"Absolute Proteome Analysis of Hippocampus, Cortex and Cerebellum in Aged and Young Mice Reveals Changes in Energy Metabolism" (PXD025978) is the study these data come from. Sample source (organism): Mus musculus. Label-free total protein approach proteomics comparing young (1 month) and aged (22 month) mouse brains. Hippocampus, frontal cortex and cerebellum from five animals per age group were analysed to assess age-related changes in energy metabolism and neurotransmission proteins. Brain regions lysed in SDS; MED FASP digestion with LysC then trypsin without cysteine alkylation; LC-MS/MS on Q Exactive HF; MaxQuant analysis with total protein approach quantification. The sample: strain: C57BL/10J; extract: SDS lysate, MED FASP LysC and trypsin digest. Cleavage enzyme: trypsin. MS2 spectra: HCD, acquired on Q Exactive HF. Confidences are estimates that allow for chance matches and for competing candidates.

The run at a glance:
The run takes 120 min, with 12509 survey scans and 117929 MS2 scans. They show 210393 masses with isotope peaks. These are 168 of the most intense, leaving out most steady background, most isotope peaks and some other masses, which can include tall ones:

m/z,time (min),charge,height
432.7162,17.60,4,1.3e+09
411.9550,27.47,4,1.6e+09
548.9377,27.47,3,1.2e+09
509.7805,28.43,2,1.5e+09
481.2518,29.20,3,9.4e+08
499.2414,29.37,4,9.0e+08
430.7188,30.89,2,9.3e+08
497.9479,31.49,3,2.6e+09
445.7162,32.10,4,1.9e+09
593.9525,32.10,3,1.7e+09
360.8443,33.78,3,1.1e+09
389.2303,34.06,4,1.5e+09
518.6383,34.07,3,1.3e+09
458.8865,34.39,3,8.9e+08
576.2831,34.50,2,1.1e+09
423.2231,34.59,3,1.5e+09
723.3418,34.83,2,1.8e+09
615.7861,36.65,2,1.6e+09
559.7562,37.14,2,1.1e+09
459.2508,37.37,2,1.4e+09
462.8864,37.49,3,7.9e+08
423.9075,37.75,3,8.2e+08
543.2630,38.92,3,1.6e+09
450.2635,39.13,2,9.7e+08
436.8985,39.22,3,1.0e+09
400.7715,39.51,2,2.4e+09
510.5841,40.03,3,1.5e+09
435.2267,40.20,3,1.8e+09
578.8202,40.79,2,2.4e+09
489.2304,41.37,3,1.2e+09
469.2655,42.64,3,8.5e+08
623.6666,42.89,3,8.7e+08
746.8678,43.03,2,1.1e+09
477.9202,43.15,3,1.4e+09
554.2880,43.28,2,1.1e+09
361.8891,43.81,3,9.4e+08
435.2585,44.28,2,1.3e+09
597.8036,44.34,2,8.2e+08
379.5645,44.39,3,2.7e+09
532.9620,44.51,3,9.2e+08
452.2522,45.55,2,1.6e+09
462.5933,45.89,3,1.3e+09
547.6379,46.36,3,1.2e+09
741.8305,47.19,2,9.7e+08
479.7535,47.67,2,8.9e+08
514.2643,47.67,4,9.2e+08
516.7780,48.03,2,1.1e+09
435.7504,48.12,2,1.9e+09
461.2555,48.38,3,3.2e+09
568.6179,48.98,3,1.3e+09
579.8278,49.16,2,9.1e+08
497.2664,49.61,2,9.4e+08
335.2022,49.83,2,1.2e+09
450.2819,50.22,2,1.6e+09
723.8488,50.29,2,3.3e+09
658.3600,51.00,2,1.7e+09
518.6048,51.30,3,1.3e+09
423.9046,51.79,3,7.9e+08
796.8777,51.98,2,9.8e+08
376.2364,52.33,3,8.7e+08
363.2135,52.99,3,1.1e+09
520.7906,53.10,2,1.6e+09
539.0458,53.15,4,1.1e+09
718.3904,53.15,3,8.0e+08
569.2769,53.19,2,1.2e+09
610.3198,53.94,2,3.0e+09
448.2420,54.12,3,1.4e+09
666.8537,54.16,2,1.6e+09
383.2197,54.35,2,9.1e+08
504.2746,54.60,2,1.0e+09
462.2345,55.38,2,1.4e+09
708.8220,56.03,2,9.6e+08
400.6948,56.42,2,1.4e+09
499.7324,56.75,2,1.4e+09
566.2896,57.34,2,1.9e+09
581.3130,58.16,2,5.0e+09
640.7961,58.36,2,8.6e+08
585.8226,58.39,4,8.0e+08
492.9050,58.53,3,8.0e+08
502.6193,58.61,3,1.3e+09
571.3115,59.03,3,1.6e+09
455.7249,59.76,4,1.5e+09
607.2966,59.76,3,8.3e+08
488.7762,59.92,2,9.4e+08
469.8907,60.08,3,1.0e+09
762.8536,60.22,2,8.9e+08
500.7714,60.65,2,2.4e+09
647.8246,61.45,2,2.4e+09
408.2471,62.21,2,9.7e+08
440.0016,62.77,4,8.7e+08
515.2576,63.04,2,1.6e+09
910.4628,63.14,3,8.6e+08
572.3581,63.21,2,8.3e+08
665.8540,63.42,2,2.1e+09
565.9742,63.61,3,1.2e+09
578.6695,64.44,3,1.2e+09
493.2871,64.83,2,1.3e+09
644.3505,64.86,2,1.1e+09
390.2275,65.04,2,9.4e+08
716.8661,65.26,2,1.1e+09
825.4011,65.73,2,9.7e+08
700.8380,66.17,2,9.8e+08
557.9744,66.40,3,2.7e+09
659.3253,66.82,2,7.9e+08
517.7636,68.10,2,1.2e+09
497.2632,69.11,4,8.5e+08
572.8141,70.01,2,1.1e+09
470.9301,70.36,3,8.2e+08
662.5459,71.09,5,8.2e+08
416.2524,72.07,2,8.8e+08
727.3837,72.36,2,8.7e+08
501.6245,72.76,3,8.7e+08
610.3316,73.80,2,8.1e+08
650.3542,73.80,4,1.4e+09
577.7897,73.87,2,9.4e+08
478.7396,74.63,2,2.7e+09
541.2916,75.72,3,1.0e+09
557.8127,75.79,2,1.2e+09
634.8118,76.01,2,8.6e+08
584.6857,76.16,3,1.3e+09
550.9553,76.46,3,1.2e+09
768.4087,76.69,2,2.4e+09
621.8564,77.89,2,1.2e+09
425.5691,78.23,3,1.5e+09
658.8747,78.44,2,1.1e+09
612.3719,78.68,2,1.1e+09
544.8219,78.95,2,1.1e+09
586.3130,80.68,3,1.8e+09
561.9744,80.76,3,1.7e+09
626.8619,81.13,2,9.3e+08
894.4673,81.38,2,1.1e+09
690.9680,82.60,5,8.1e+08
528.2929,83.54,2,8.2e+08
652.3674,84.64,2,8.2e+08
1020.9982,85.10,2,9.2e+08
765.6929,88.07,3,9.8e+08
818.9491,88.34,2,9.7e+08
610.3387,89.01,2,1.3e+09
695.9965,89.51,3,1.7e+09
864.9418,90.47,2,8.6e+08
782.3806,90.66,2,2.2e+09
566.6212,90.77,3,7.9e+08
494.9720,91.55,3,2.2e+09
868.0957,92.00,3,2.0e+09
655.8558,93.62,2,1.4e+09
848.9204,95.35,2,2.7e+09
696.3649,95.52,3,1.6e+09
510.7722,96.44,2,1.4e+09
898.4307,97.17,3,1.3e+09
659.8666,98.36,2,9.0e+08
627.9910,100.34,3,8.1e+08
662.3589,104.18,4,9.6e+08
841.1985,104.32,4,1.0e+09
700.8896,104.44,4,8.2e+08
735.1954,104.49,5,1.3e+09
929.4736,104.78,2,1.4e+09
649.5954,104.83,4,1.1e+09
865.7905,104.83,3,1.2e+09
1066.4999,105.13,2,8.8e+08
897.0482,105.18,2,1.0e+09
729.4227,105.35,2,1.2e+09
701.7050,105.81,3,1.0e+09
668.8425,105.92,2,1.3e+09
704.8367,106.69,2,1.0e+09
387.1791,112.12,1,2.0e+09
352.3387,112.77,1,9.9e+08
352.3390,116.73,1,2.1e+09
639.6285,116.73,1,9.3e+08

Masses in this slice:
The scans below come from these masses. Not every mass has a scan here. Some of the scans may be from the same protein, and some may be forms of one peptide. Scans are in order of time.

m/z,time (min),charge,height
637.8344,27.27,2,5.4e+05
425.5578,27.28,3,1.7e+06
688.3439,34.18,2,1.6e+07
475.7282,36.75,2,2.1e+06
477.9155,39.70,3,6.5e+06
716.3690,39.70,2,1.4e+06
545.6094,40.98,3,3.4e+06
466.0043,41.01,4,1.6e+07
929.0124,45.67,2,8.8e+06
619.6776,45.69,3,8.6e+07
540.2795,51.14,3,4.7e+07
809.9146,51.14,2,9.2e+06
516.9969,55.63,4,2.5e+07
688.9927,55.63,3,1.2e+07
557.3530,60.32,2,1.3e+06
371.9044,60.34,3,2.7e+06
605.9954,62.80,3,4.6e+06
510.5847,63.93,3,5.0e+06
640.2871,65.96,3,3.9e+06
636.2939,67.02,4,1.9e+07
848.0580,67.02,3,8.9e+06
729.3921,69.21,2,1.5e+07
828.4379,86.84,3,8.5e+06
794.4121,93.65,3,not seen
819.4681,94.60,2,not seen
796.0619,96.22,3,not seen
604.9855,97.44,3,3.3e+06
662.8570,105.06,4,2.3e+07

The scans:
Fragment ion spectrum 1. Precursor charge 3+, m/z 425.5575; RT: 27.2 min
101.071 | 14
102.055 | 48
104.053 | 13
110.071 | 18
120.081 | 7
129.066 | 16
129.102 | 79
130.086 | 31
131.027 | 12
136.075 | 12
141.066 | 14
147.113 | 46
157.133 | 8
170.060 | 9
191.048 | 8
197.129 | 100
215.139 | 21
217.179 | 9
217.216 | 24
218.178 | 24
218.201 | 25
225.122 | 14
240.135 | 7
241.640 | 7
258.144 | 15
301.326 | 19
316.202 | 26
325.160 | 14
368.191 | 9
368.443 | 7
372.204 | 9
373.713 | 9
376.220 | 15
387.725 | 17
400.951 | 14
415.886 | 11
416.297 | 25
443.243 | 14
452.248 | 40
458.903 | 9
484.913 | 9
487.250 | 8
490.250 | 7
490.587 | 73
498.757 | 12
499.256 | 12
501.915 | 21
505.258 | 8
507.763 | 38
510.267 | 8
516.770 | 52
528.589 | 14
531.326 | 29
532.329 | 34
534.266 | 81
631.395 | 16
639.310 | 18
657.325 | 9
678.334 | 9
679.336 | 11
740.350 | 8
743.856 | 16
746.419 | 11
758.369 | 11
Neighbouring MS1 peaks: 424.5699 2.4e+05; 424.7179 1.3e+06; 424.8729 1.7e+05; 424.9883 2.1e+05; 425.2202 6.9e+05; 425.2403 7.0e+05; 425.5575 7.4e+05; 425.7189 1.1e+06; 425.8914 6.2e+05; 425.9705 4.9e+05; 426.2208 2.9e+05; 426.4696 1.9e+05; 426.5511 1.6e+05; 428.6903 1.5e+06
Rank 1: ELEERIETQK
Est. probability: 0.99
Fragment annotation: 129.102 y1-H2O; 516.770 y8²⁺; 102.055 a1; 147.113 y1; 452.248 y7²⁺; 507.763 y8-H2O²⁺; 130.086 y1-NH3; 215.139 a2; 639.310 b5-H2O; 387.725 y6²⁺; 376.220 y3; 258.144 y2-NH3; 225.122 b2-H2O; 443.243 y7-H2O²⁺; 101.071 imm(Q); 657.325 b5; 487.250 y4-H2O; 505.258 y4

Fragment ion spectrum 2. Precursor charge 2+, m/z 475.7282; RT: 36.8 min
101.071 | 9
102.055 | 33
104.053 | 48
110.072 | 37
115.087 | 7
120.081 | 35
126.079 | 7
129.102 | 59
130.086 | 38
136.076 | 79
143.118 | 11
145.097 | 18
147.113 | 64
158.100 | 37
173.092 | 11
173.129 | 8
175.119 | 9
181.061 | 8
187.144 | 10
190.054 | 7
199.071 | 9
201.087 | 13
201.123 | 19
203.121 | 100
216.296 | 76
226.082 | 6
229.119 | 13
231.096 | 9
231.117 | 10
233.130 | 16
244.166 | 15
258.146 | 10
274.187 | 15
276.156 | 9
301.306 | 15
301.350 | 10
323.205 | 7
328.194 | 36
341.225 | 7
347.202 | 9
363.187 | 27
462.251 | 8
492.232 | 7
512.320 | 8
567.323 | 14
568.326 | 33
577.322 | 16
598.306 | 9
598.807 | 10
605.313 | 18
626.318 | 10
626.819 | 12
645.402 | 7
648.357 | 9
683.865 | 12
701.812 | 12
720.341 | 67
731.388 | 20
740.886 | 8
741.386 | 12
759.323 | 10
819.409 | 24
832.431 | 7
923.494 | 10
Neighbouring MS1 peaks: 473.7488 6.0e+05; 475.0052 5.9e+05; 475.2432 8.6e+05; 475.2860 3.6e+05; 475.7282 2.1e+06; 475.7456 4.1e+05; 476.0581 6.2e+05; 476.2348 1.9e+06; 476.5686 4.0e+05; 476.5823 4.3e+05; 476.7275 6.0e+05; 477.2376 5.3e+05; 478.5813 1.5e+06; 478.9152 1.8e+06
Rank 1: MVDLESEK
Est. probability: 0.99
Fragment annotation: 203.121 a2; 720.341 y6; 147.113 y1; 129.102 y1-H2O; 104.053 imm(M); 130.086 y1-NH3; 102.055 imm(E); 363.187 y3; 819.409 y7; 605.313 y5; 258.146 y2-H2O; 231.117 b2; 276.156 y2; 492.232 y4

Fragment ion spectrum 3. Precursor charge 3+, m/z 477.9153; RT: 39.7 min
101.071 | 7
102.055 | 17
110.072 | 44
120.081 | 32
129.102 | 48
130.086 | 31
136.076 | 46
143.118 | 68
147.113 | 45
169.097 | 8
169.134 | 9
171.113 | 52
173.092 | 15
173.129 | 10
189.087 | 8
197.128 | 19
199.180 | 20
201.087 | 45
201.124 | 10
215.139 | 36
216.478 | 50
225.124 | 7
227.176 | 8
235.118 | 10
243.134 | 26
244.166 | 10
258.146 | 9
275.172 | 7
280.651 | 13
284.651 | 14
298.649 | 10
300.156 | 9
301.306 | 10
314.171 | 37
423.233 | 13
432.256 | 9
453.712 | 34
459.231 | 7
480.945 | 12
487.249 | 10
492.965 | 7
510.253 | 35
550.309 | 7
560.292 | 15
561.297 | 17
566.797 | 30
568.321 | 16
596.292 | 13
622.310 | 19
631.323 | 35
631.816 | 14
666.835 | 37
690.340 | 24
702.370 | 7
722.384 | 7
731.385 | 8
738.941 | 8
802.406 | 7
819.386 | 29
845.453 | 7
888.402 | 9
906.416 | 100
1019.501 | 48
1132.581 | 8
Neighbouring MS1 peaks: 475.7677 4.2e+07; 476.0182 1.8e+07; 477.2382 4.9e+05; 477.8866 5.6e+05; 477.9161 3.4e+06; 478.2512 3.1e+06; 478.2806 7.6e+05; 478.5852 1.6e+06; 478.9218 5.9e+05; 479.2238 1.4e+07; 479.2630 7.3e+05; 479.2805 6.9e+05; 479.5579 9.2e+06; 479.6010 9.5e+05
Rank 1: VAELLSEEEREK
Est. probability: 0.99
Fragment annotation: 906.416 y7; 143.118 a2; 171.113 b2; 1019.501 y8; 129.102 y1-H2O; 147.113 y1; 201.087 internal AE; 314.171 internal AEL; 666.835 y11²⁺; 215.139 internal EL-CO; 510.253 y8²⁺; 631.323 y10²⁺; 453.712 y7²⁺; 130.086 y1-NH3; 566.797 y9²⁺; 819.386 y6; 243.134 internal EL; 690.340 y5; 199.180 internal LL-CO; 622.310 y10-H2O²⁺; 561.297 y4; 102.055 imm(E); 173.092 internal AE-CO; 173.129 internal LS-CO; 201.124 internal LS; 432.256 y3; 888.402 y7-H2O; 300.156 b3; 258.146 y2-H2O; 227.176 internal LL; 1132.581 y9; 225.124 internal EL-H2O

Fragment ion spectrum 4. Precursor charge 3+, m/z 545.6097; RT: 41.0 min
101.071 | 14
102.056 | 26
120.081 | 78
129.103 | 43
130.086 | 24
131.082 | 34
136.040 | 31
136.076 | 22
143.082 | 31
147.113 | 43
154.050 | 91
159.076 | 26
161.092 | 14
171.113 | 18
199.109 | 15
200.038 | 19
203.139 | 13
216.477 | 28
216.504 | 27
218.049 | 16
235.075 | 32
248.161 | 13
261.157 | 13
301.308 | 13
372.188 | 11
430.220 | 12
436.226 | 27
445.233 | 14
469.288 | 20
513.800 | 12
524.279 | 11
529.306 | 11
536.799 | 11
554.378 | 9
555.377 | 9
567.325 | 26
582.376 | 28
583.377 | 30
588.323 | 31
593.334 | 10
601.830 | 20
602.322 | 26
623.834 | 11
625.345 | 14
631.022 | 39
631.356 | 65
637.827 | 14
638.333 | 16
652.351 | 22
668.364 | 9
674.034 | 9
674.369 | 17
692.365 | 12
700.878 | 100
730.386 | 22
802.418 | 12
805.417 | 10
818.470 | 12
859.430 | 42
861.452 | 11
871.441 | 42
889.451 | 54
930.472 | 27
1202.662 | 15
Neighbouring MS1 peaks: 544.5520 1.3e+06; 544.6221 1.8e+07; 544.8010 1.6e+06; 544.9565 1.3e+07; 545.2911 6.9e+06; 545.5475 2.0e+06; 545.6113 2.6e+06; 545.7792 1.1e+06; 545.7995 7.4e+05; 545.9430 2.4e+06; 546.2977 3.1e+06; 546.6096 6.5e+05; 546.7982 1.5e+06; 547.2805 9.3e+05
Rank 1: SM(+15.99)PTSGALDRVANATK
Est. probability: 0.90
Fragment annotation: 700.878 y14²⁺; 129.103 y1-H2O; 147.113 y1; 235.075 b2; 130.086 y1-NH3; 652.351 y13²⁺; 601.830 y12²⁺; 1202.662 y12; 248.161 y2; 692.365 y14-NH3²⁺; 524.279 p-CH4SO³⁺

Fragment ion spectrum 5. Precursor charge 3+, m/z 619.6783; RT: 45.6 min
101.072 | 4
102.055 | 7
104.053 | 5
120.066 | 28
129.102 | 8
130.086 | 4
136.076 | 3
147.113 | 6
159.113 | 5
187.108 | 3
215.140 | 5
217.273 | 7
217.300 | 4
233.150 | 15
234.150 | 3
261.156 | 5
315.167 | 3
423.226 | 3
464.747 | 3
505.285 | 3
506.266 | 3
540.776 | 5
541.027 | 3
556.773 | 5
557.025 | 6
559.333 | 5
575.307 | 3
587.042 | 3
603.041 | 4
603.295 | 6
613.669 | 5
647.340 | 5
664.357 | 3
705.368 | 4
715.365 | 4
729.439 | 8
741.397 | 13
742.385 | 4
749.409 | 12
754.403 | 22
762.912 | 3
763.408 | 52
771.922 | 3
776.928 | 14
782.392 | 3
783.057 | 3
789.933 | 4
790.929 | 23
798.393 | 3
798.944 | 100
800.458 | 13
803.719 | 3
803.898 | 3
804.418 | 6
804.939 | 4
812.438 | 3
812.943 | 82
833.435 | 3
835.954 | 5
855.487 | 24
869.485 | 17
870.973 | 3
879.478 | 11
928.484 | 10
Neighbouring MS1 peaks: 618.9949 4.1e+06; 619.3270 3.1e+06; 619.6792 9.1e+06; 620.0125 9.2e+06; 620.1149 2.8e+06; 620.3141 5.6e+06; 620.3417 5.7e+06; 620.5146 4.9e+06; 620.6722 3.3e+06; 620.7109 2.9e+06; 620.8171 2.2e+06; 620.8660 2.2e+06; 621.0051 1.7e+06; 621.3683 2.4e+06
Rank 1: VSQLQERTGRTAPTVIT
Est. probability: 0.90
Fragment annotation: 812.943 b15²⁺; 763.408 b14²⁺; 120.066 y1; 754.403 b14-H2O²⁺; 869.485 b16²⁺; 233.150 y2; 879.478 y16²⁺; 102.055 y1-H2O; 613.669 p-H2O³⁺; 215.140 y2-H2O; 159.113 a2; 101.072 imm(Q); 870.973 y16-NH3²⁺; 187.108 b2; 664.357 b12²⁺; 315.167 b3

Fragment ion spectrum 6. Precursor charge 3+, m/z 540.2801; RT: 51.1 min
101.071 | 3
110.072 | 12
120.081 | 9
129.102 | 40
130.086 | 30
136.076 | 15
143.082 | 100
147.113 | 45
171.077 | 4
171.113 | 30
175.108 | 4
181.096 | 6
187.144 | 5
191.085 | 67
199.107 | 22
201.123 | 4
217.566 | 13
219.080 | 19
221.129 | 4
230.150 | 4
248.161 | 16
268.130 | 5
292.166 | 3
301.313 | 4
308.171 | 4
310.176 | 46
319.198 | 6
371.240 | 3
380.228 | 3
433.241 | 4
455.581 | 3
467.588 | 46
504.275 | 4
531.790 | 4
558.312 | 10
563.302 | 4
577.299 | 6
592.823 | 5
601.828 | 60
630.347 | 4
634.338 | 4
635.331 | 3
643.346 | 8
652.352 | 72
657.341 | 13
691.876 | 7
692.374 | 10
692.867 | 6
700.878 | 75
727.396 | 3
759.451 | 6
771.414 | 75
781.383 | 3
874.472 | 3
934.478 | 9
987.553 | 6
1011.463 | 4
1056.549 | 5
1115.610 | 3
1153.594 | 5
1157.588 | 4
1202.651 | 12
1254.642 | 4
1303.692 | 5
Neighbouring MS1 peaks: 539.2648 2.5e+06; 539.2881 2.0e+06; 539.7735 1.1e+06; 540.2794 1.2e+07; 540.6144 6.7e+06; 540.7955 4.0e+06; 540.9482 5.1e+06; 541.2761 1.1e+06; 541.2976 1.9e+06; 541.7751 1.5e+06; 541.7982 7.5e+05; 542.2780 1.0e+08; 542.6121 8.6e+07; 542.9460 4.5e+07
Relative to scan 4, the neutral mass is about 15.99 Da lighter. The peaks in common include scan 4's y1, y2, y12, y12²⁺, y13²⁺ and y14²⁺. Shifted by that mass: that scan's b2 to 219.080.
Rank 1: SMPTSGALDRVANATK
Est. probability: 0.99
Fragment annotation: 700.878 y14²⁺; 652.352 y13²⁺; 191.085 a2; 601.828 y12²⁺; 467.588 y14³⁺; 147.113 y1; 129.102 y1-H2O; 130.086 y1-NH3; 171.113 internal VA; 199.107 internal PT; 219.080 b2; 248.161 y2; 1202.651 y12; 558.312 y11²⁺; 692.374 y14-H2O²⁺ M+1; 643.346 y13-H2O²⁺; 691.876 y14-H2O²⁺; 181.096 internal PT-H2O; 319.198 y3; 987.553 y9; 759.451 y7; 1303.692 y13; 592.823 y12-H2O²⁺; 433.241 y4; 230.150 y2-H2O; 504.275 y5; 874.472 y8; 1115.610 y11; 380.228 y7²⁺

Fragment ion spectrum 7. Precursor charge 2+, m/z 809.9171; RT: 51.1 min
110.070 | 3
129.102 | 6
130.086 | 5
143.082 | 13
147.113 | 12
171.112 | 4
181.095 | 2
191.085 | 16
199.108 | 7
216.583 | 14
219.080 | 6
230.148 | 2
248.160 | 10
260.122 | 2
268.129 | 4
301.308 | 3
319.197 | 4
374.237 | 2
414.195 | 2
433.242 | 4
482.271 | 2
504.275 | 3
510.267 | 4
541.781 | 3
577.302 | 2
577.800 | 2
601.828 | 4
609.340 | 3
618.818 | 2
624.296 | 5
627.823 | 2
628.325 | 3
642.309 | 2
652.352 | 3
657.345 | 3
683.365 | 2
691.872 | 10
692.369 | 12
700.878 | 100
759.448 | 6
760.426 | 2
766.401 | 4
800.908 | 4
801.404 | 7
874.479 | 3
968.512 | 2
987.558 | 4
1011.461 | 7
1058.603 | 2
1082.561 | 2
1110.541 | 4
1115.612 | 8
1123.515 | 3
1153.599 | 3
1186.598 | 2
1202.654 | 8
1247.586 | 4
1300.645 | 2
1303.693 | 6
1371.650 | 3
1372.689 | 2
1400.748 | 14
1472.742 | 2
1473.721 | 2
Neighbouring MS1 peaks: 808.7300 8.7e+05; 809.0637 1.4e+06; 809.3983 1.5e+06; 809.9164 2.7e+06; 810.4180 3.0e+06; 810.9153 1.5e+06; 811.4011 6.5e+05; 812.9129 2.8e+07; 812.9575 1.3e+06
Same neutral mass as scan 6, at another charge and at about the same time. Shared peaks include that scan's y8, y9, y11, y12, y12²⁺, y13, y13²⁺ and y14²⁺.
Rank 1: SMPTSGALDRVANATK
Est. probability: 0.99
Fragment annotation: 700.878 y14²⁺; 191.085 a2; 1400.748 y14; 692.369 y14-NH3²⁺; 147.113 y1; 248.160 y2; 691.872 y14-H2O²⁺; 1115.612 y11; 1202.654 y12; 801.404 p-NH3²⁺; 199.108 internal PT; 129.102 y1-H2O; 219.080 b2; 1303.693 y13; 759.448 y7; 130.086 y1-NH3; 766.401 y15²⁺; 171.112 internal VA; 800.908 p-H2O²⁺; 987.558 y9; 433.242 y4; 601.828 y12²⁺; 319.197 y3; 1371.650 b14; 874.479 y8; 652.352 y13²⁺; 504.275 y5; 1058.603 y10; 1186.598 b12; 642.309 b13-NH3²⁺; 1300.645 b13; 230.148 y2-H2O

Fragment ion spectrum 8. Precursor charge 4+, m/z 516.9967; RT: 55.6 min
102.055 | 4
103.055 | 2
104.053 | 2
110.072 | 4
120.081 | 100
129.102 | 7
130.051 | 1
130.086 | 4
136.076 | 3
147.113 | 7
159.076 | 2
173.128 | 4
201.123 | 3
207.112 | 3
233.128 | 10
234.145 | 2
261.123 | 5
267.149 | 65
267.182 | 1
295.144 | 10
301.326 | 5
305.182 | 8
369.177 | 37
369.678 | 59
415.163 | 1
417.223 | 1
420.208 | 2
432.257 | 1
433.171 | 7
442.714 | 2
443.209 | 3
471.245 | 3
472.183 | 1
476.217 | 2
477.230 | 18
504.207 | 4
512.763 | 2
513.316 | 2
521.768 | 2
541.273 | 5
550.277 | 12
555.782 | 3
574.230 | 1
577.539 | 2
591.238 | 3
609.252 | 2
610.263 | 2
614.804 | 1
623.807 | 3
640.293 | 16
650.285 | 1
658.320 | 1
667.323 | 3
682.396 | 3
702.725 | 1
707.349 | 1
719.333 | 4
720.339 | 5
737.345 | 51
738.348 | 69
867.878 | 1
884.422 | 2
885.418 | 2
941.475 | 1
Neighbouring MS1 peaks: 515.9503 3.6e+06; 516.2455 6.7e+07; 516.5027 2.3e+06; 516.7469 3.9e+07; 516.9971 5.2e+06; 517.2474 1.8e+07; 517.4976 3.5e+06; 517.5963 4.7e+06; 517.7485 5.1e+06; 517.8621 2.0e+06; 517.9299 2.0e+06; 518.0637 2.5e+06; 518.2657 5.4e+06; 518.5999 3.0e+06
Rank 1: LSLCGEESFGTGSDHIREK
Est. probability: 0.99
Fragment annotation: 120.081 imm(F); 640.293 b18³⁺; 550.277 y10²⁺; 129.102 y1-H2O; 147.113 y1; 541.273 y10-H2O²⁺; 173.128 a2; 130.086 y1-NH3; 110.072 imm(H); 102.055 imm(E); 623.807 y11²⁺; 667.323 y12²⁺; 201.123 b2; 471.245 y8²⁺; 682.396 y5; 521.768 y9²⁺; 512.763 y9-H2O²⁺; 432.257 y3; 417.223 b4; 658.320 y12-H2O²⁺; 941.475 y8; 867.878 y16-NH3²⁺; 614.804 y11-H2O²⁺
Another precursor seems to contribute: FFPYGDASK, charge 2, m/z 516.25; its peaks: 234.145 y2; 295.144 b2; 305.182 y3; 420.208 y4; 477.230 y5; 737.345 y7

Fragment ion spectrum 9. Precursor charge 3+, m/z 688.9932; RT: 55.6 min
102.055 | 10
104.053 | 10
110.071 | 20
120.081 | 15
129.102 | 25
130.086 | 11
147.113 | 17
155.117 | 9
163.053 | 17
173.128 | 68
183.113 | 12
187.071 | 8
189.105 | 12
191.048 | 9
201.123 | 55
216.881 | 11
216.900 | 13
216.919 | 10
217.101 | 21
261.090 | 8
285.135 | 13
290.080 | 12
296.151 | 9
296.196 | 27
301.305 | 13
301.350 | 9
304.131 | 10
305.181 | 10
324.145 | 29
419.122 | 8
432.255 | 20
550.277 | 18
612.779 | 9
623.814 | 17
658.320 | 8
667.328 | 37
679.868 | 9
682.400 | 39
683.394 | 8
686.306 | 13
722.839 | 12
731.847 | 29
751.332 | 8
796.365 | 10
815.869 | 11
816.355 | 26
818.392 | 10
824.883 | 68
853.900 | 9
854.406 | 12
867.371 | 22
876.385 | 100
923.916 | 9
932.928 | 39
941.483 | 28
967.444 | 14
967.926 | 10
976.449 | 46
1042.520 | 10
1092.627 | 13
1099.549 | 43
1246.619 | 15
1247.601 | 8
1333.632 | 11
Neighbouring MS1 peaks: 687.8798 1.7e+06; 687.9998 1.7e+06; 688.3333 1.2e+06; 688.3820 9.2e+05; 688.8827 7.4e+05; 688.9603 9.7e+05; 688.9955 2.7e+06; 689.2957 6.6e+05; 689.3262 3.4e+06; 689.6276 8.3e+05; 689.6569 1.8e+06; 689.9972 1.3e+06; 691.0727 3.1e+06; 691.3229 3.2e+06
The same neutral mass as scan 8, at another charge and at about the same time. Recurring here: scan 8's b2, y1, y3, y5, y8, y10²⁺, y11²⁺ and y12²⁺.
Rank 1: LSLCGEESFGTGSDHIREK
Est. probability: 0.99
Fragment annotation: 876.385 y16²⁺; 824.883 y15²⁺; 173.128 a2; 201.123 b2; 976.449 y18²⁺; 1099.549 y10; 932.928 y17²⁺; 682.400 y5; 667.328 y12²⁺; 731.847 y13²⁺; 941.483 y8; 296.196 b3-H2O; 129.102 y1-H2O; 867.371 y16-H2O²⁺; 217.101 internal LC; 110.071 imm(H); 432.255 y3; 550.277 y10²⁺; 147.113 y1; 623.814 y11²⁺; 1246.619 y11; 120.081 imm(F); 967.444 y18-H2O²⁺; 722.839 y13-H2O²⁺; 290.080 internal CGE; 183.113 b2-H2O; 189.105 internal LC-CO; 815.869 y15-H2O²⁺; 130.086 y1-NH3; 967.926 y18-NH3²⁺; 796.365 y14²⁺; 1042.520 y9; 102.055 imm(E); 304.131 internal SLC; 923.916 y17-H2O²⁺; 419.122 internal CGEE; 187.071 internal GE; 658.320 y12-H2O²⁺

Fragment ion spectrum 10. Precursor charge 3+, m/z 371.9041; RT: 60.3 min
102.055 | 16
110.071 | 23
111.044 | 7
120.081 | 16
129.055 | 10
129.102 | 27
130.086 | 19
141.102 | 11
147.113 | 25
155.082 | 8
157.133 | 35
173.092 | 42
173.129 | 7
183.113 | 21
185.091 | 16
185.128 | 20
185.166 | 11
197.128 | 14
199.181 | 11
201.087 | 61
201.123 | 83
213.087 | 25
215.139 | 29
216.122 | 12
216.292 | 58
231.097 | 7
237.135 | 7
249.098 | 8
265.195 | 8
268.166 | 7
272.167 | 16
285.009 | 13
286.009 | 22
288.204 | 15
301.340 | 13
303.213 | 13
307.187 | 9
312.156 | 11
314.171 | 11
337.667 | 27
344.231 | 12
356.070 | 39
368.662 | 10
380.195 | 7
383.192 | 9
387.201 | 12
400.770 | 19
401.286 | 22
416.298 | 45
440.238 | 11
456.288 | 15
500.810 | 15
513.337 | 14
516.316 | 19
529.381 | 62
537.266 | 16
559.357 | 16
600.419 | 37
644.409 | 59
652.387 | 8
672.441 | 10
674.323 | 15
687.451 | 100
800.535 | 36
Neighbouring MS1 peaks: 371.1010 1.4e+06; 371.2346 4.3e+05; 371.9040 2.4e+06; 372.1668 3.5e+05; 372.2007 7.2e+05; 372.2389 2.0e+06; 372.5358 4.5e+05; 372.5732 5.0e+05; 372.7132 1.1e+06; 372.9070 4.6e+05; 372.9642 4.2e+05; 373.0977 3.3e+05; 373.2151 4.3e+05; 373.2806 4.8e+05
Rank 1: IAELSAIIRK
Est. probability: 0.99
Fragment annotation: 687.451 y6; 529.381 y4; 416.298 y3; 600.419 y5; 800.535 y7; 157.133 a2; 129.102 y1-H2O; 147.113 y1; 185.128 b2; 400.770 y7²⁺; 130.086 y1-NH3; 102.055 imm(E); 500.810 y9²⁺; 456.288 y8-H2O²⁺; 303.213 y2; 344.231 y6²⁺; 314.171 b3; 265.195 y4²⁺

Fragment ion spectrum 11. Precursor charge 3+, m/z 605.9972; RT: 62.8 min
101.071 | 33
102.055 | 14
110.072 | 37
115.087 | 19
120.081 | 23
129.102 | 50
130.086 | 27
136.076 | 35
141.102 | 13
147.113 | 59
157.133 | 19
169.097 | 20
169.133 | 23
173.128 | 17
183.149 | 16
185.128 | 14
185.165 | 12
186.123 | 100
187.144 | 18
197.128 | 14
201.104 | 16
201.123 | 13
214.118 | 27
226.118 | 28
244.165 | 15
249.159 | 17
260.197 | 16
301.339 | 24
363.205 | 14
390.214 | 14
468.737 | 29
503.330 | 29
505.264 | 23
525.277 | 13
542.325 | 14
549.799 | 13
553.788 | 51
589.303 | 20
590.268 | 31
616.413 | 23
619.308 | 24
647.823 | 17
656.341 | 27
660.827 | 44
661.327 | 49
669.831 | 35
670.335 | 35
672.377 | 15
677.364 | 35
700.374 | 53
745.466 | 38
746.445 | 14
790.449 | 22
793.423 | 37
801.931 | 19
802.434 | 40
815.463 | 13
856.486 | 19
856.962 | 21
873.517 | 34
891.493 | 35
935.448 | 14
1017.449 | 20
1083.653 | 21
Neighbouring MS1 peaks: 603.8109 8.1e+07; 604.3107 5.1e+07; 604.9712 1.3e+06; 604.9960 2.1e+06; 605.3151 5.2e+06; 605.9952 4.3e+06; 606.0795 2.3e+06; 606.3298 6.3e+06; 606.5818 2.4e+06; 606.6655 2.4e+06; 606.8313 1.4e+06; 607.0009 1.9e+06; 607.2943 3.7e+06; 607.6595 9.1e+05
Rank 1: NVQRTTPQTLSNLCLK
Est. probability: 0.99
Fragment annotation: 186.123 a2; 147.113 y1; 700.374 b6; 129.102 y1-H2O; 793.423 y14-NH3²⁺; 891.493 y8; 677.364 y6; 101.071 imm(Q); 130.086 y1-NH3; 214.118 b2; 790.449 y7; 801.931 y14²⁺; 260.197 y2; 672.377 a6; 363.205 y3; 390.214 b7-H2O²⁺; 549.799 y10-H2O²⁺
Another precursor seems to contribute: IAQGRSGHELGMTPLQELSLRK, charge 4, m/z 606.08; its peaks: 185.128 b2; 503.330 y4; 616.413 y5; 873.517 y7; 1083.653 y9

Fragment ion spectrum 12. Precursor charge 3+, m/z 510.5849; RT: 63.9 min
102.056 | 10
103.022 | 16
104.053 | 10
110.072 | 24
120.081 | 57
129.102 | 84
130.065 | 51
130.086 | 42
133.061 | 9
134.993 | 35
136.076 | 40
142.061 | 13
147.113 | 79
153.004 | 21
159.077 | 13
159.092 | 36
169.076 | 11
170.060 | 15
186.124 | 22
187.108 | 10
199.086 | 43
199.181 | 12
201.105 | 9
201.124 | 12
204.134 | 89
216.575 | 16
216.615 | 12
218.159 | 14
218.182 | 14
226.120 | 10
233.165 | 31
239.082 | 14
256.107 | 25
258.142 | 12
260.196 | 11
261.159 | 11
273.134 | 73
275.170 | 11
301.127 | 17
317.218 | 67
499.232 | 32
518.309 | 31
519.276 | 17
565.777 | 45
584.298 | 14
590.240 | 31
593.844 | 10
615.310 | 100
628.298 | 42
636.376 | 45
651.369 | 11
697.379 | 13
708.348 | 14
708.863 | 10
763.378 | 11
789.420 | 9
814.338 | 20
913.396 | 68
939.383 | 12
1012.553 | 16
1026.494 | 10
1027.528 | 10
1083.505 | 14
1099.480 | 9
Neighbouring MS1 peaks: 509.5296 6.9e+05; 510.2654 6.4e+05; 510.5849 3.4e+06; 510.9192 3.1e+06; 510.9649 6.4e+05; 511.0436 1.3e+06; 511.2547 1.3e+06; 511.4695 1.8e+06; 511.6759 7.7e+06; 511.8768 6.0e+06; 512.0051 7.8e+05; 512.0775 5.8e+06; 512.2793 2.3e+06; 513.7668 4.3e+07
Rank 1: NWVERYYSDIGK
Est. probability: 0.99
Fragment annotation: 615.310 y10²⁺; 204.134 y2; 129.102 y1-H2O; 147.113 y1; 273.134 a2; 317.218 y3; 565.777 y9²⁺; 130.086 y1-NH3; 136.076 imm(Y); 159.092 imm(W); 186.124 y2-H2O; 519.276 y5; 301.127 b2; 708.348 y11²⁺; 187.108 y2-NH3; 102.056 imm(E)

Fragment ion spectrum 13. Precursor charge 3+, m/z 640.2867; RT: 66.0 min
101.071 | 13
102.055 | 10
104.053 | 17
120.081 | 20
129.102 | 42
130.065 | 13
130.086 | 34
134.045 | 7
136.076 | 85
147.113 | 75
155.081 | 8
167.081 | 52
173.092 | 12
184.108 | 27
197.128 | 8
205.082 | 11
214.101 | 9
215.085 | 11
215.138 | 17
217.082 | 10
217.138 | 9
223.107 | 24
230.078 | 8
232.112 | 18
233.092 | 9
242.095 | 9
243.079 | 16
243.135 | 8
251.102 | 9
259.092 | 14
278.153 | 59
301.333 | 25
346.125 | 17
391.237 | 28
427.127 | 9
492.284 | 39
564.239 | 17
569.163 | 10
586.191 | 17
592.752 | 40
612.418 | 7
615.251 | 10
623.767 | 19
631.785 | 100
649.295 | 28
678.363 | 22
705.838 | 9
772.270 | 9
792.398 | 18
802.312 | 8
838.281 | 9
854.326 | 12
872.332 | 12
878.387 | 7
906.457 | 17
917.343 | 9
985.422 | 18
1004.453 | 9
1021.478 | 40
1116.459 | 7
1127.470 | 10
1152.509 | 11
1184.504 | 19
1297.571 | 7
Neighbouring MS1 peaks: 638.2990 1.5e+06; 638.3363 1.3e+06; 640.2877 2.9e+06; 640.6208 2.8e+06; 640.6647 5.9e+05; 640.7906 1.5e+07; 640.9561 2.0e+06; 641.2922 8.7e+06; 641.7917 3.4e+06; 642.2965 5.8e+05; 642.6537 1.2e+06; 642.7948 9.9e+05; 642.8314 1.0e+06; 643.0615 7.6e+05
Rank 1: YSEEILGPLDHDDQCGK
Est. probability: 0.99
Fragment annotation: 136.076 imm(Y); 147.113 y1; 129.102 y1-H2O; 592.752 y11²⁺; 130.086 y1-NH3; 649.295 y12²⁺; 223.107 a2; 1184.504 y11; 564.239 y10²⁺; 346.125 internal SEE; 101.071 imm(Q); 1127.470 y10; 102.055 imm(E); 233.092 b2-H2O; 917.343 y8; 251.102 b2; 705.838 y13²⁺; 802.312 y7; 878.387 y16²⁺; 1297.571 y12
Another precursor seems to contribute: QMDNNWTLMK, charge 2, m/z 640.79; its peaks: 278.153 y2; 391.237 y3; 492.284 y4; 678.363 y5; 1021.478 y8; 1152.509 y9

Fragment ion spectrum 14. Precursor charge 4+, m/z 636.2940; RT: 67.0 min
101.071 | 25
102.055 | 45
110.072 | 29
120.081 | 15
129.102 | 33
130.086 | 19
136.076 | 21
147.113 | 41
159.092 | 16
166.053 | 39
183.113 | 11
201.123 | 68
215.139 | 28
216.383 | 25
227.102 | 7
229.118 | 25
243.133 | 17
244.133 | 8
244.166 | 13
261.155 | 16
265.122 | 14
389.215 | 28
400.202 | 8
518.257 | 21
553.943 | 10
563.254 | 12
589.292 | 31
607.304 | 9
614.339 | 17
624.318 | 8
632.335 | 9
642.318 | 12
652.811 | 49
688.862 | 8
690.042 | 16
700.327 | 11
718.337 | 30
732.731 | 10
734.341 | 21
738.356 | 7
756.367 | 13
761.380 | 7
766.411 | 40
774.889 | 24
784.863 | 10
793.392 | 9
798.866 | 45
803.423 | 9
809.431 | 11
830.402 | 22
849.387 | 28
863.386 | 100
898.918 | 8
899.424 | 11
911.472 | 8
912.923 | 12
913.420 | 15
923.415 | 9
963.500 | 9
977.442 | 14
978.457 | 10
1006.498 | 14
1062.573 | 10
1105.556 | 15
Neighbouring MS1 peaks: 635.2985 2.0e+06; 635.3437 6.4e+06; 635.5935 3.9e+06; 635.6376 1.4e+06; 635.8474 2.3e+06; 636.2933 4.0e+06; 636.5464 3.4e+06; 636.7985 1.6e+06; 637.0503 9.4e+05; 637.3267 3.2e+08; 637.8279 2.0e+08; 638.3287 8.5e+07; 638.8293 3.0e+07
Rank 1: FGRNFFTRYDYEEVEAEGANK
Est. probability: 0.99
Fragment annotation: 863.386 b13²⁺; 652.811 b10²⁺; 798.866 b12²⁺; 102.055 imm(E); 147.113 y1; 129.102 y1-H2O; 589.292 y6; 718.337 y7; 389.215 y4; 229.118 b4-H2O²⁺; 136.076 imm(Y); 734.341 b11²⁺; 518.257 y5; 130.086 y1-NH3; 261.155 y2; 913.420 b14²⁺ M+1; 120.081 imm(F); 977.442 b15²⁺; 912.923 b14²⁺; 700.327 y7-H2O; 400.202 y8-H2O²⁺

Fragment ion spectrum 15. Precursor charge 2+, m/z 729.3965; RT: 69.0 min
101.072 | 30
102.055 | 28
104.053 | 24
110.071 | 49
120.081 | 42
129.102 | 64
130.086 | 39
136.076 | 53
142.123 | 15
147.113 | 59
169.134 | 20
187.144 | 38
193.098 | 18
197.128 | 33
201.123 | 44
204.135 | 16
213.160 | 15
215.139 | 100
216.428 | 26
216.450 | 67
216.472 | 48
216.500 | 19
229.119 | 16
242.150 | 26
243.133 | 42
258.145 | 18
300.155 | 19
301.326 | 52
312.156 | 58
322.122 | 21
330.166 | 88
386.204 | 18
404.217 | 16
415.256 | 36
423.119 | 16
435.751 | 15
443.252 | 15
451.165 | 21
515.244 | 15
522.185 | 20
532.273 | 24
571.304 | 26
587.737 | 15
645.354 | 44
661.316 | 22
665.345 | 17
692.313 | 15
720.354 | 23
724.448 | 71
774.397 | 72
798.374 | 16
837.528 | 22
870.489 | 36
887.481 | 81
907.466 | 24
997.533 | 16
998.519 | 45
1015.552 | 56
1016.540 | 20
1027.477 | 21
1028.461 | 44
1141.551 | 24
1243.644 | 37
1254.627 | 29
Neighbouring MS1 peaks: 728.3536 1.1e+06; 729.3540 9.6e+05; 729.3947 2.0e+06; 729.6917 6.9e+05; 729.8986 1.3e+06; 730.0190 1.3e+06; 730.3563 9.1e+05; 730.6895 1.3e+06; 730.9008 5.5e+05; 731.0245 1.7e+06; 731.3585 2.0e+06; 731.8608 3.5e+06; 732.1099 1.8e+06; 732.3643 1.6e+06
Rank 1: LTDIQIELQQEK
Est. probability: 0.99
Fragment annotation: 215.139 b2; 330.166 b3; 887.481 y7; 774.397 y6; 129.102 y1-H2O; 147.113 y1; 312.156 b3-H2O; 1015.552 y8; 998.519 y8-NH3; 645.354 y5; 201.123 internal DI-CO; 243.133 internal IE; 130.086 y1-NH3; 187.144 a2; 1243.644 y10; 415.256 a4; 197.128 b2-H2O; 101.072 imm(Q); 102.055 imm(E); 242.150 internal IQ; 571.304 b5; 532.273 y4; 386.204 y3-H2O; 258.145 y2-H2O; 404.217 y3; 997.533 y8-H2O; 229.119 internal DI; 443.252 b4; 515.244 y4-NH3

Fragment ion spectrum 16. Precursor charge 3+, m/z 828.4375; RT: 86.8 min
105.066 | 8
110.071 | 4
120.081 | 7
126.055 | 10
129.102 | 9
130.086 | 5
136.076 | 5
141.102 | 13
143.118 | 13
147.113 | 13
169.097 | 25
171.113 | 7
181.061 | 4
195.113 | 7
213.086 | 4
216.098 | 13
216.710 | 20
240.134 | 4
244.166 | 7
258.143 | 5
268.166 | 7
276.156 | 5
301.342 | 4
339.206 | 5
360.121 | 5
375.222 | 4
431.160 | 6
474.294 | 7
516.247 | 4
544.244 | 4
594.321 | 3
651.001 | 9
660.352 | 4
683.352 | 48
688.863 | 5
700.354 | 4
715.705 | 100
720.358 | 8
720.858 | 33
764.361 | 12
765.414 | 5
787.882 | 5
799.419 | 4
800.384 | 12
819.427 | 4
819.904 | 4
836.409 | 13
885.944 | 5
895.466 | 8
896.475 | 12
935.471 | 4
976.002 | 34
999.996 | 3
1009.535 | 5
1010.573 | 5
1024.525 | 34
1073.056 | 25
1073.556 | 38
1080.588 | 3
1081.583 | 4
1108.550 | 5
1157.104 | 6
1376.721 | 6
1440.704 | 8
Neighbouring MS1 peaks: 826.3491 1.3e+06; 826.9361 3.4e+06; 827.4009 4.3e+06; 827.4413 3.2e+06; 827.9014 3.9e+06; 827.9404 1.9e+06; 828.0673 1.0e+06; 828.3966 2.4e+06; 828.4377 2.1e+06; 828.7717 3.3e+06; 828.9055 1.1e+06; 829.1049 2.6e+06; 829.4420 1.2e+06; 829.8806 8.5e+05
Rank 1: AVPAPPPTSPRSQYNFIADVVEK
Est. probability: 0.90
Fragment annotation: 1073.556 y19²⁺ M+1; 976.002 y17²⁺; 1024.525 y18²⁺; 1073.056 y19²⁺; 143.118 a2; 147.113 y1; 129.102 y1-H2O; 474.294 y4; 171.113 b2; 120.081 imm(F); 268.166 b3; 1157.104 y21²⁺; 258.143 y2-H2O; 276.156 y2; 339.206 b4; 136.076 imm(Y); 130.086 y1-NH3; 660.352 y6; 375.222 y3

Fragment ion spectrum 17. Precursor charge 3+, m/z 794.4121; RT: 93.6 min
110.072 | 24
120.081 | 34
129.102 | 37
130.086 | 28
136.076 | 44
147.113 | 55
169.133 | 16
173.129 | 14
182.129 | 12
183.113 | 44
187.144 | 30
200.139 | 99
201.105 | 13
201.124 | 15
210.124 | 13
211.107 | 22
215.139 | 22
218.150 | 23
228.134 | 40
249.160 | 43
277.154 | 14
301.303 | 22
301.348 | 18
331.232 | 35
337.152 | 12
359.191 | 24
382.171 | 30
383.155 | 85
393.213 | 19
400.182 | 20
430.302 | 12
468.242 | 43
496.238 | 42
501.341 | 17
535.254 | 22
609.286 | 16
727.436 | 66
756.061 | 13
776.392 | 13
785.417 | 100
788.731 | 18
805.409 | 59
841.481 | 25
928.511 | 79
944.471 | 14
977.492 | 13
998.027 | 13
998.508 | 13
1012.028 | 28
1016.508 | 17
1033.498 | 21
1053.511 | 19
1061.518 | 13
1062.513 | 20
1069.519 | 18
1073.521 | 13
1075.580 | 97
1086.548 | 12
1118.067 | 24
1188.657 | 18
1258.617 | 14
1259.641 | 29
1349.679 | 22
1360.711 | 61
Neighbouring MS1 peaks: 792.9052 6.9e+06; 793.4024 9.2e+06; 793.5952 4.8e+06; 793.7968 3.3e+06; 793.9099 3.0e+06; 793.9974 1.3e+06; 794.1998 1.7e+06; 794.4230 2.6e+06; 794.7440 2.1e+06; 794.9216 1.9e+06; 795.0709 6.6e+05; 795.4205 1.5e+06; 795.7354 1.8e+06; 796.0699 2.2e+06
Rank 1: DNENQRLQALLNTLRDGAPDK
Est. probability: 0.60
Alternatives: something else - 0.40
Fragment annotation: 147.113 y1; 129.102 y1-H2O; 1012.028 b18²⁺; 130.086 y1-NH3; 1118.067 b20²⁺; 359.191 y3; 535.254 b9²⁺; 788.731 p-NH3³⁺; 1069.519 b9; 1086.548 y10
Another precursor seems to contribute: QVGDIFSNPEAVLAK, charge 2, m/z 794.42; its peaks: 218.150 y2; 228.134 b2; 331.232 y3; 400.182 b4; 430.302 y4; 501.341 y5; 727.436 y7; 841.481 y8; 928.511 y9; 1075.580 y10; 1188.657 y11; 1360.711 y13

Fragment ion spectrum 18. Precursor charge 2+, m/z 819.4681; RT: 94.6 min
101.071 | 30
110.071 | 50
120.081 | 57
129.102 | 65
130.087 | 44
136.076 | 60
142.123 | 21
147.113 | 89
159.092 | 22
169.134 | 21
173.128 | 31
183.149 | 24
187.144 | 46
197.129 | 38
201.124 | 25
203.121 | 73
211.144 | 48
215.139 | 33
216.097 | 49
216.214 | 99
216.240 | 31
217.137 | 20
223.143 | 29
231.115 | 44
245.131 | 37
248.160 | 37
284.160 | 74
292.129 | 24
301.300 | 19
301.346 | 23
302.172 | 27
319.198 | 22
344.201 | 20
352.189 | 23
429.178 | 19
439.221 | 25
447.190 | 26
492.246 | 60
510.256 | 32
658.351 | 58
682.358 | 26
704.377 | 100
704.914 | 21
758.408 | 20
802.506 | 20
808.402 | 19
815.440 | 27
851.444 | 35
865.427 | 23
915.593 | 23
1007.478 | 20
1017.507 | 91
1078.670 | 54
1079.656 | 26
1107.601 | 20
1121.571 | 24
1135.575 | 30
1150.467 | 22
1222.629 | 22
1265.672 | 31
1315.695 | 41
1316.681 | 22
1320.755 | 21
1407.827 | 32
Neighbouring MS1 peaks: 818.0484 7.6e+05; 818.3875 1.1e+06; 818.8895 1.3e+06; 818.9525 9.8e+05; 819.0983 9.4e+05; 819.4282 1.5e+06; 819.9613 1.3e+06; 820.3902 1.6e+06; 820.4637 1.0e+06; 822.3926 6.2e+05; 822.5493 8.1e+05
Rank 1: MVSEIYLTRLLATK
Est. probability: 0.99
Fragment annotation: 147.113 y1; 203.121 a2; 129.102 y1-H2O; 136.076 imm(Y); 1078.670 y9; 231.115 b2; 130.087 y1-NH3; 248.160 y2; 1407.827 y12; 302.172 y3-NH3; 447.190 b4; 915.593 y8; 319.198 y3; 802.506 y7; 429.178 b4-H2O

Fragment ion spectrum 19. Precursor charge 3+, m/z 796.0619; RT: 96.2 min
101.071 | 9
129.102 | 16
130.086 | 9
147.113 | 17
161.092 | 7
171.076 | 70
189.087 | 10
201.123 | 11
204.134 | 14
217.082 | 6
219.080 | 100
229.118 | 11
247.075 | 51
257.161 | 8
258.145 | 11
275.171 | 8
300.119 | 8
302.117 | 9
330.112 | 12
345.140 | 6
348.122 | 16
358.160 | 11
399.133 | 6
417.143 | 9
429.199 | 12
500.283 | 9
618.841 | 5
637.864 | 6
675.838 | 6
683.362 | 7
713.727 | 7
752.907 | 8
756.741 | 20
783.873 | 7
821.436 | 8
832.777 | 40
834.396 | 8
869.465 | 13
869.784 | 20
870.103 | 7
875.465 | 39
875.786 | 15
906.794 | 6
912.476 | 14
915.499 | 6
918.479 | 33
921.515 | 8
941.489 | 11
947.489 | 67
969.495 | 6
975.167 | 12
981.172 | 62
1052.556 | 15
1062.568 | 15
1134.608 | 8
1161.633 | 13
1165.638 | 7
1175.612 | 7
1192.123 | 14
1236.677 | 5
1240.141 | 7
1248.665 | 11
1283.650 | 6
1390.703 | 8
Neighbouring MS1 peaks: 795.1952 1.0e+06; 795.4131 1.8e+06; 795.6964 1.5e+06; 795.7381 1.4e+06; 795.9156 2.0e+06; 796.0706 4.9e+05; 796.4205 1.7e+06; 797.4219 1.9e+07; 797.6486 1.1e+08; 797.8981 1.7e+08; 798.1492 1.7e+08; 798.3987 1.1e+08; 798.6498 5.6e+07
Rank 1: DLEALMLDRSFVGKQFSAN(+0.98)DK picked at isotope +1
Est. probability: 0.40
Alternatives: DLEALMLDRSFVGKQ(+0.98)FSANDK picked at isotope +1 - 0.10; something else - 0.50
Fragment annotation, assuming the first: 147.113 y1; 129.102 y1-H2O; 429.199 b4; 358.160 b3; 201.123 a2; 229.118 b2; 189.087 y3²⁺; 130.086 y1-NH3; 101.071 imm(Q); 1390.703 b12; 969.495 b17²⁺

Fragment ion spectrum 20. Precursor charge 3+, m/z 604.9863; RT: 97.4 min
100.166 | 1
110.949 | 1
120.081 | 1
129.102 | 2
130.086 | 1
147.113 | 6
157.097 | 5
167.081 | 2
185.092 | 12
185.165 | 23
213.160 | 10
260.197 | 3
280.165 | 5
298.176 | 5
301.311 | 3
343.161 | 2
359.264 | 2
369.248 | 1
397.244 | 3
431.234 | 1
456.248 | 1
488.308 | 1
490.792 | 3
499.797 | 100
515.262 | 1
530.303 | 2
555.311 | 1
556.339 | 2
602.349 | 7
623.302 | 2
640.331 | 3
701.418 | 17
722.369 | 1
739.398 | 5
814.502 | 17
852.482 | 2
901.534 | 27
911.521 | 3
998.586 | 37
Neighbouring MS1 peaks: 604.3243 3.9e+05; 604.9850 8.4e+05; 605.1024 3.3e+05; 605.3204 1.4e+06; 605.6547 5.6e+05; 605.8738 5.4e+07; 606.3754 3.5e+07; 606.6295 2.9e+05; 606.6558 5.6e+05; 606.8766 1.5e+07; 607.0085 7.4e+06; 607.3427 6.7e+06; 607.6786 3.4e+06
Rank 1: HTYLPLEVCNIVAGQR
Est. probability: 0.60
Alternatives: LVSPAVEGFESVGGSHIK - 0.15; something else - 0.25
Another sequence also explains some of the peaks.
Fragment annotation, assuming the first: 530.303 y5; 431.234 y4; 515.262 b4
Another precursor seems to contribute: VLPSIVNEVLK, charge 2, m/z 605.87; its peaks: 147.113 y1; 213.160 b2; 260.197 y2; 359.264 y3; 397.244 b4; 488.308 y4; 602.349 y5; 701.418 y6; 814.502 y7; 852.482 b8; 901.534 y8; 998.586 y9

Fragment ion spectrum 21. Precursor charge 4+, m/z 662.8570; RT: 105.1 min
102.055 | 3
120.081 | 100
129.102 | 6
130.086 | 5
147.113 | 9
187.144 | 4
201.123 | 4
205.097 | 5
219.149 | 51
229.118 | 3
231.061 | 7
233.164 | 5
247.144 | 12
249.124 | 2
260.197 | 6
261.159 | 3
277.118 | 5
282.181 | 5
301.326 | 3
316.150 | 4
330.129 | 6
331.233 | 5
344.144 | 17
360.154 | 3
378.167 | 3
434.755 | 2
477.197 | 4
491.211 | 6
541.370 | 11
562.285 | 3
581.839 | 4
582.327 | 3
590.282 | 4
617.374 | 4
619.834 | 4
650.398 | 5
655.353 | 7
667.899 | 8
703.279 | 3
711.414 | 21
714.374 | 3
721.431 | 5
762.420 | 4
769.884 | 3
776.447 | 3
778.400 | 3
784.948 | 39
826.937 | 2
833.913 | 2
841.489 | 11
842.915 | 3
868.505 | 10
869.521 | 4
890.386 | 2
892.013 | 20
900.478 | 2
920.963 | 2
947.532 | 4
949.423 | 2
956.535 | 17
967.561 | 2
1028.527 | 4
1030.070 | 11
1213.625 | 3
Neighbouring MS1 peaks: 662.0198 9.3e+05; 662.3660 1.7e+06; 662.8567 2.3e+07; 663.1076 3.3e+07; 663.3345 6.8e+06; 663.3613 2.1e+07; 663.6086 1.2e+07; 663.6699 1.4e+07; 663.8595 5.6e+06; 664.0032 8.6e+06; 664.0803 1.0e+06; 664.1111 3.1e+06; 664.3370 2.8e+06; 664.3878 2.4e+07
Rank 1: FVDDLFETIFSTAHRGSALPLAIK
Est. probability: 0.99
Fragment annotation: 120.081 imm(F); 219.149 a2; 784.948 y15²⁺; 711.414 y14²⁺; 892.013 y17²⁺; 344.144 internal DDL; 956.535 y18²⁺; 247.144 b2; 841.489 y16²⁺; 1030.070 y19²⁺; 541.370 y5; 147.113 y1; 667.899 y13²⁺; 231.061 internal DD; 330.129 internal VDD; 491.211 internal DDLF; 260.197 y2; 129.102 y1-H2O; 282.181 internal ALP; 331.233 y3; 277.118 internal FE; 130.086 y1-NH3; 233.164 internal LF-CO; 590.282 b5; 617.374 y12²⁺; 947.532 y18-H2O²⁺; 477.197 b4; 201.123 internal DL-CO; 102.055 imm(E); 360.154 internal FET-H2O; 261.159 internal LF; 229.118 internal DL; 378.167 internal FET; 562.285 a5; 949.423 b8-H2O; 249.124 internal FE-CO
Another precursor seems to contribute: FGVEQDVDMVFASFIRK, charge 3, m/z 663.34; its peaks: 205.097 b2; 650.398 y5; 721.431 y6; 868.505 y7; 890.386 b8

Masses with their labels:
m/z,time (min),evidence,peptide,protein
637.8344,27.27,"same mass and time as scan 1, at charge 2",ELEERIETQK,Jakmip3
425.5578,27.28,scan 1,ELEERIETQK,Jakmip3
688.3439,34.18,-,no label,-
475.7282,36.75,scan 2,MVDLESEK,Jakmip3
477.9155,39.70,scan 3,VAELLSEEEREK,Jakmip3
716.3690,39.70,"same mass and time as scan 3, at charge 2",VAELLSEEEREK,Jakmip3
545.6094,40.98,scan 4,SM(+15.99)PTSGALDRVANATK,Pgm1
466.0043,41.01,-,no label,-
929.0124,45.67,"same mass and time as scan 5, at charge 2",VSQLQERTGRTAPTVIT,Pgm1
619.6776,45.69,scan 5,VSQLQERTGRTAPTVIT,Pgm1
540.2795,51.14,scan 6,SMPTSGALDRVANATK,Pgm1
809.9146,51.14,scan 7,SMPTSGALDRVANATK,Pgm1
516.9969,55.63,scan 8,LSLCGEESFGTGSDHIREK,Pgm1
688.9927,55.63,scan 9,LSLCGEESFGTGSDHIREK,Pgm1
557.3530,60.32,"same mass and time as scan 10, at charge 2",IAELSAIIRK,Jakmip3
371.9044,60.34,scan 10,IAELSAIIRK,Jakmip3
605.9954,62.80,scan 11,NVQRTTPQTLSNLCLK,Ago2
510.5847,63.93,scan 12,NWVERYYSDIGK,Plxna4
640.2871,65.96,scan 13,YSEEILGPLDHDDQCGK,Plxna4
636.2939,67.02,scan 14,FGRNFFTRYDYEEVEAEGANK,Pgm1
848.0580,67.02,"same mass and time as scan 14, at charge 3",FGRNFFTRYDYEEVEAEGANK,Pgm1
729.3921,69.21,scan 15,LTDIQIELQQEK,Jakmip3
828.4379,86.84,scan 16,AVPAPPPTSPRSQYNFIADVVEK,Htra2
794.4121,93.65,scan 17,DNENQRLQALLNTLRDGAPDK (uncertain),"Jakmip3, if the peptide is right"
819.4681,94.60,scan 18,MVSEIYLTRLLATK,Plxna4 (or a close relative)
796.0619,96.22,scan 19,DLEALMLDRSFVGKQFSAN(+0.98)DK picked at isotope +1 (only a guess),"Pgm1, if the peptide is right"
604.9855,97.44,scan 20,HTYLPLEVCNIVAGQR (uncertain),"Ago2 (or a close relative), if the peptide is right"
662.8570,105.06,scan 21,FVDDLFETIFSTAHRGSALPLAIK,Plxna4 (or a close relative)

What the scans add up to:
- Scans 1, 2, 3, 10 and 15: 5 peptides of Janus kinase and microtubule-interacting protein 3 (Jakmip3, Q5DTN8). These scans cover residues 32-43, 299-308, 705-712, 759-770 and 810-819 of its 844 residues. Scan 17 may belong here too.
- Scans 4, 5, 6, 7, 8, 9 and 14: 4 peptides of Phosphoglucomutase-1 (Pgm1, Q9D0F9). These scans cover residues 334-349, 371-389, 420-440 and 546-562 of its 562 residues. Scan 19 may belong here too.
- Scans 12, 13, 18 and 21: 4 peptides of Plexin-A4 (Plxna4, Q80UG2). These scans cover residues 1671-1684, 1690-1713, 1808-1819 and 1859-1875 of its 1893 residues. 2 of the peptides could also come from a close relative.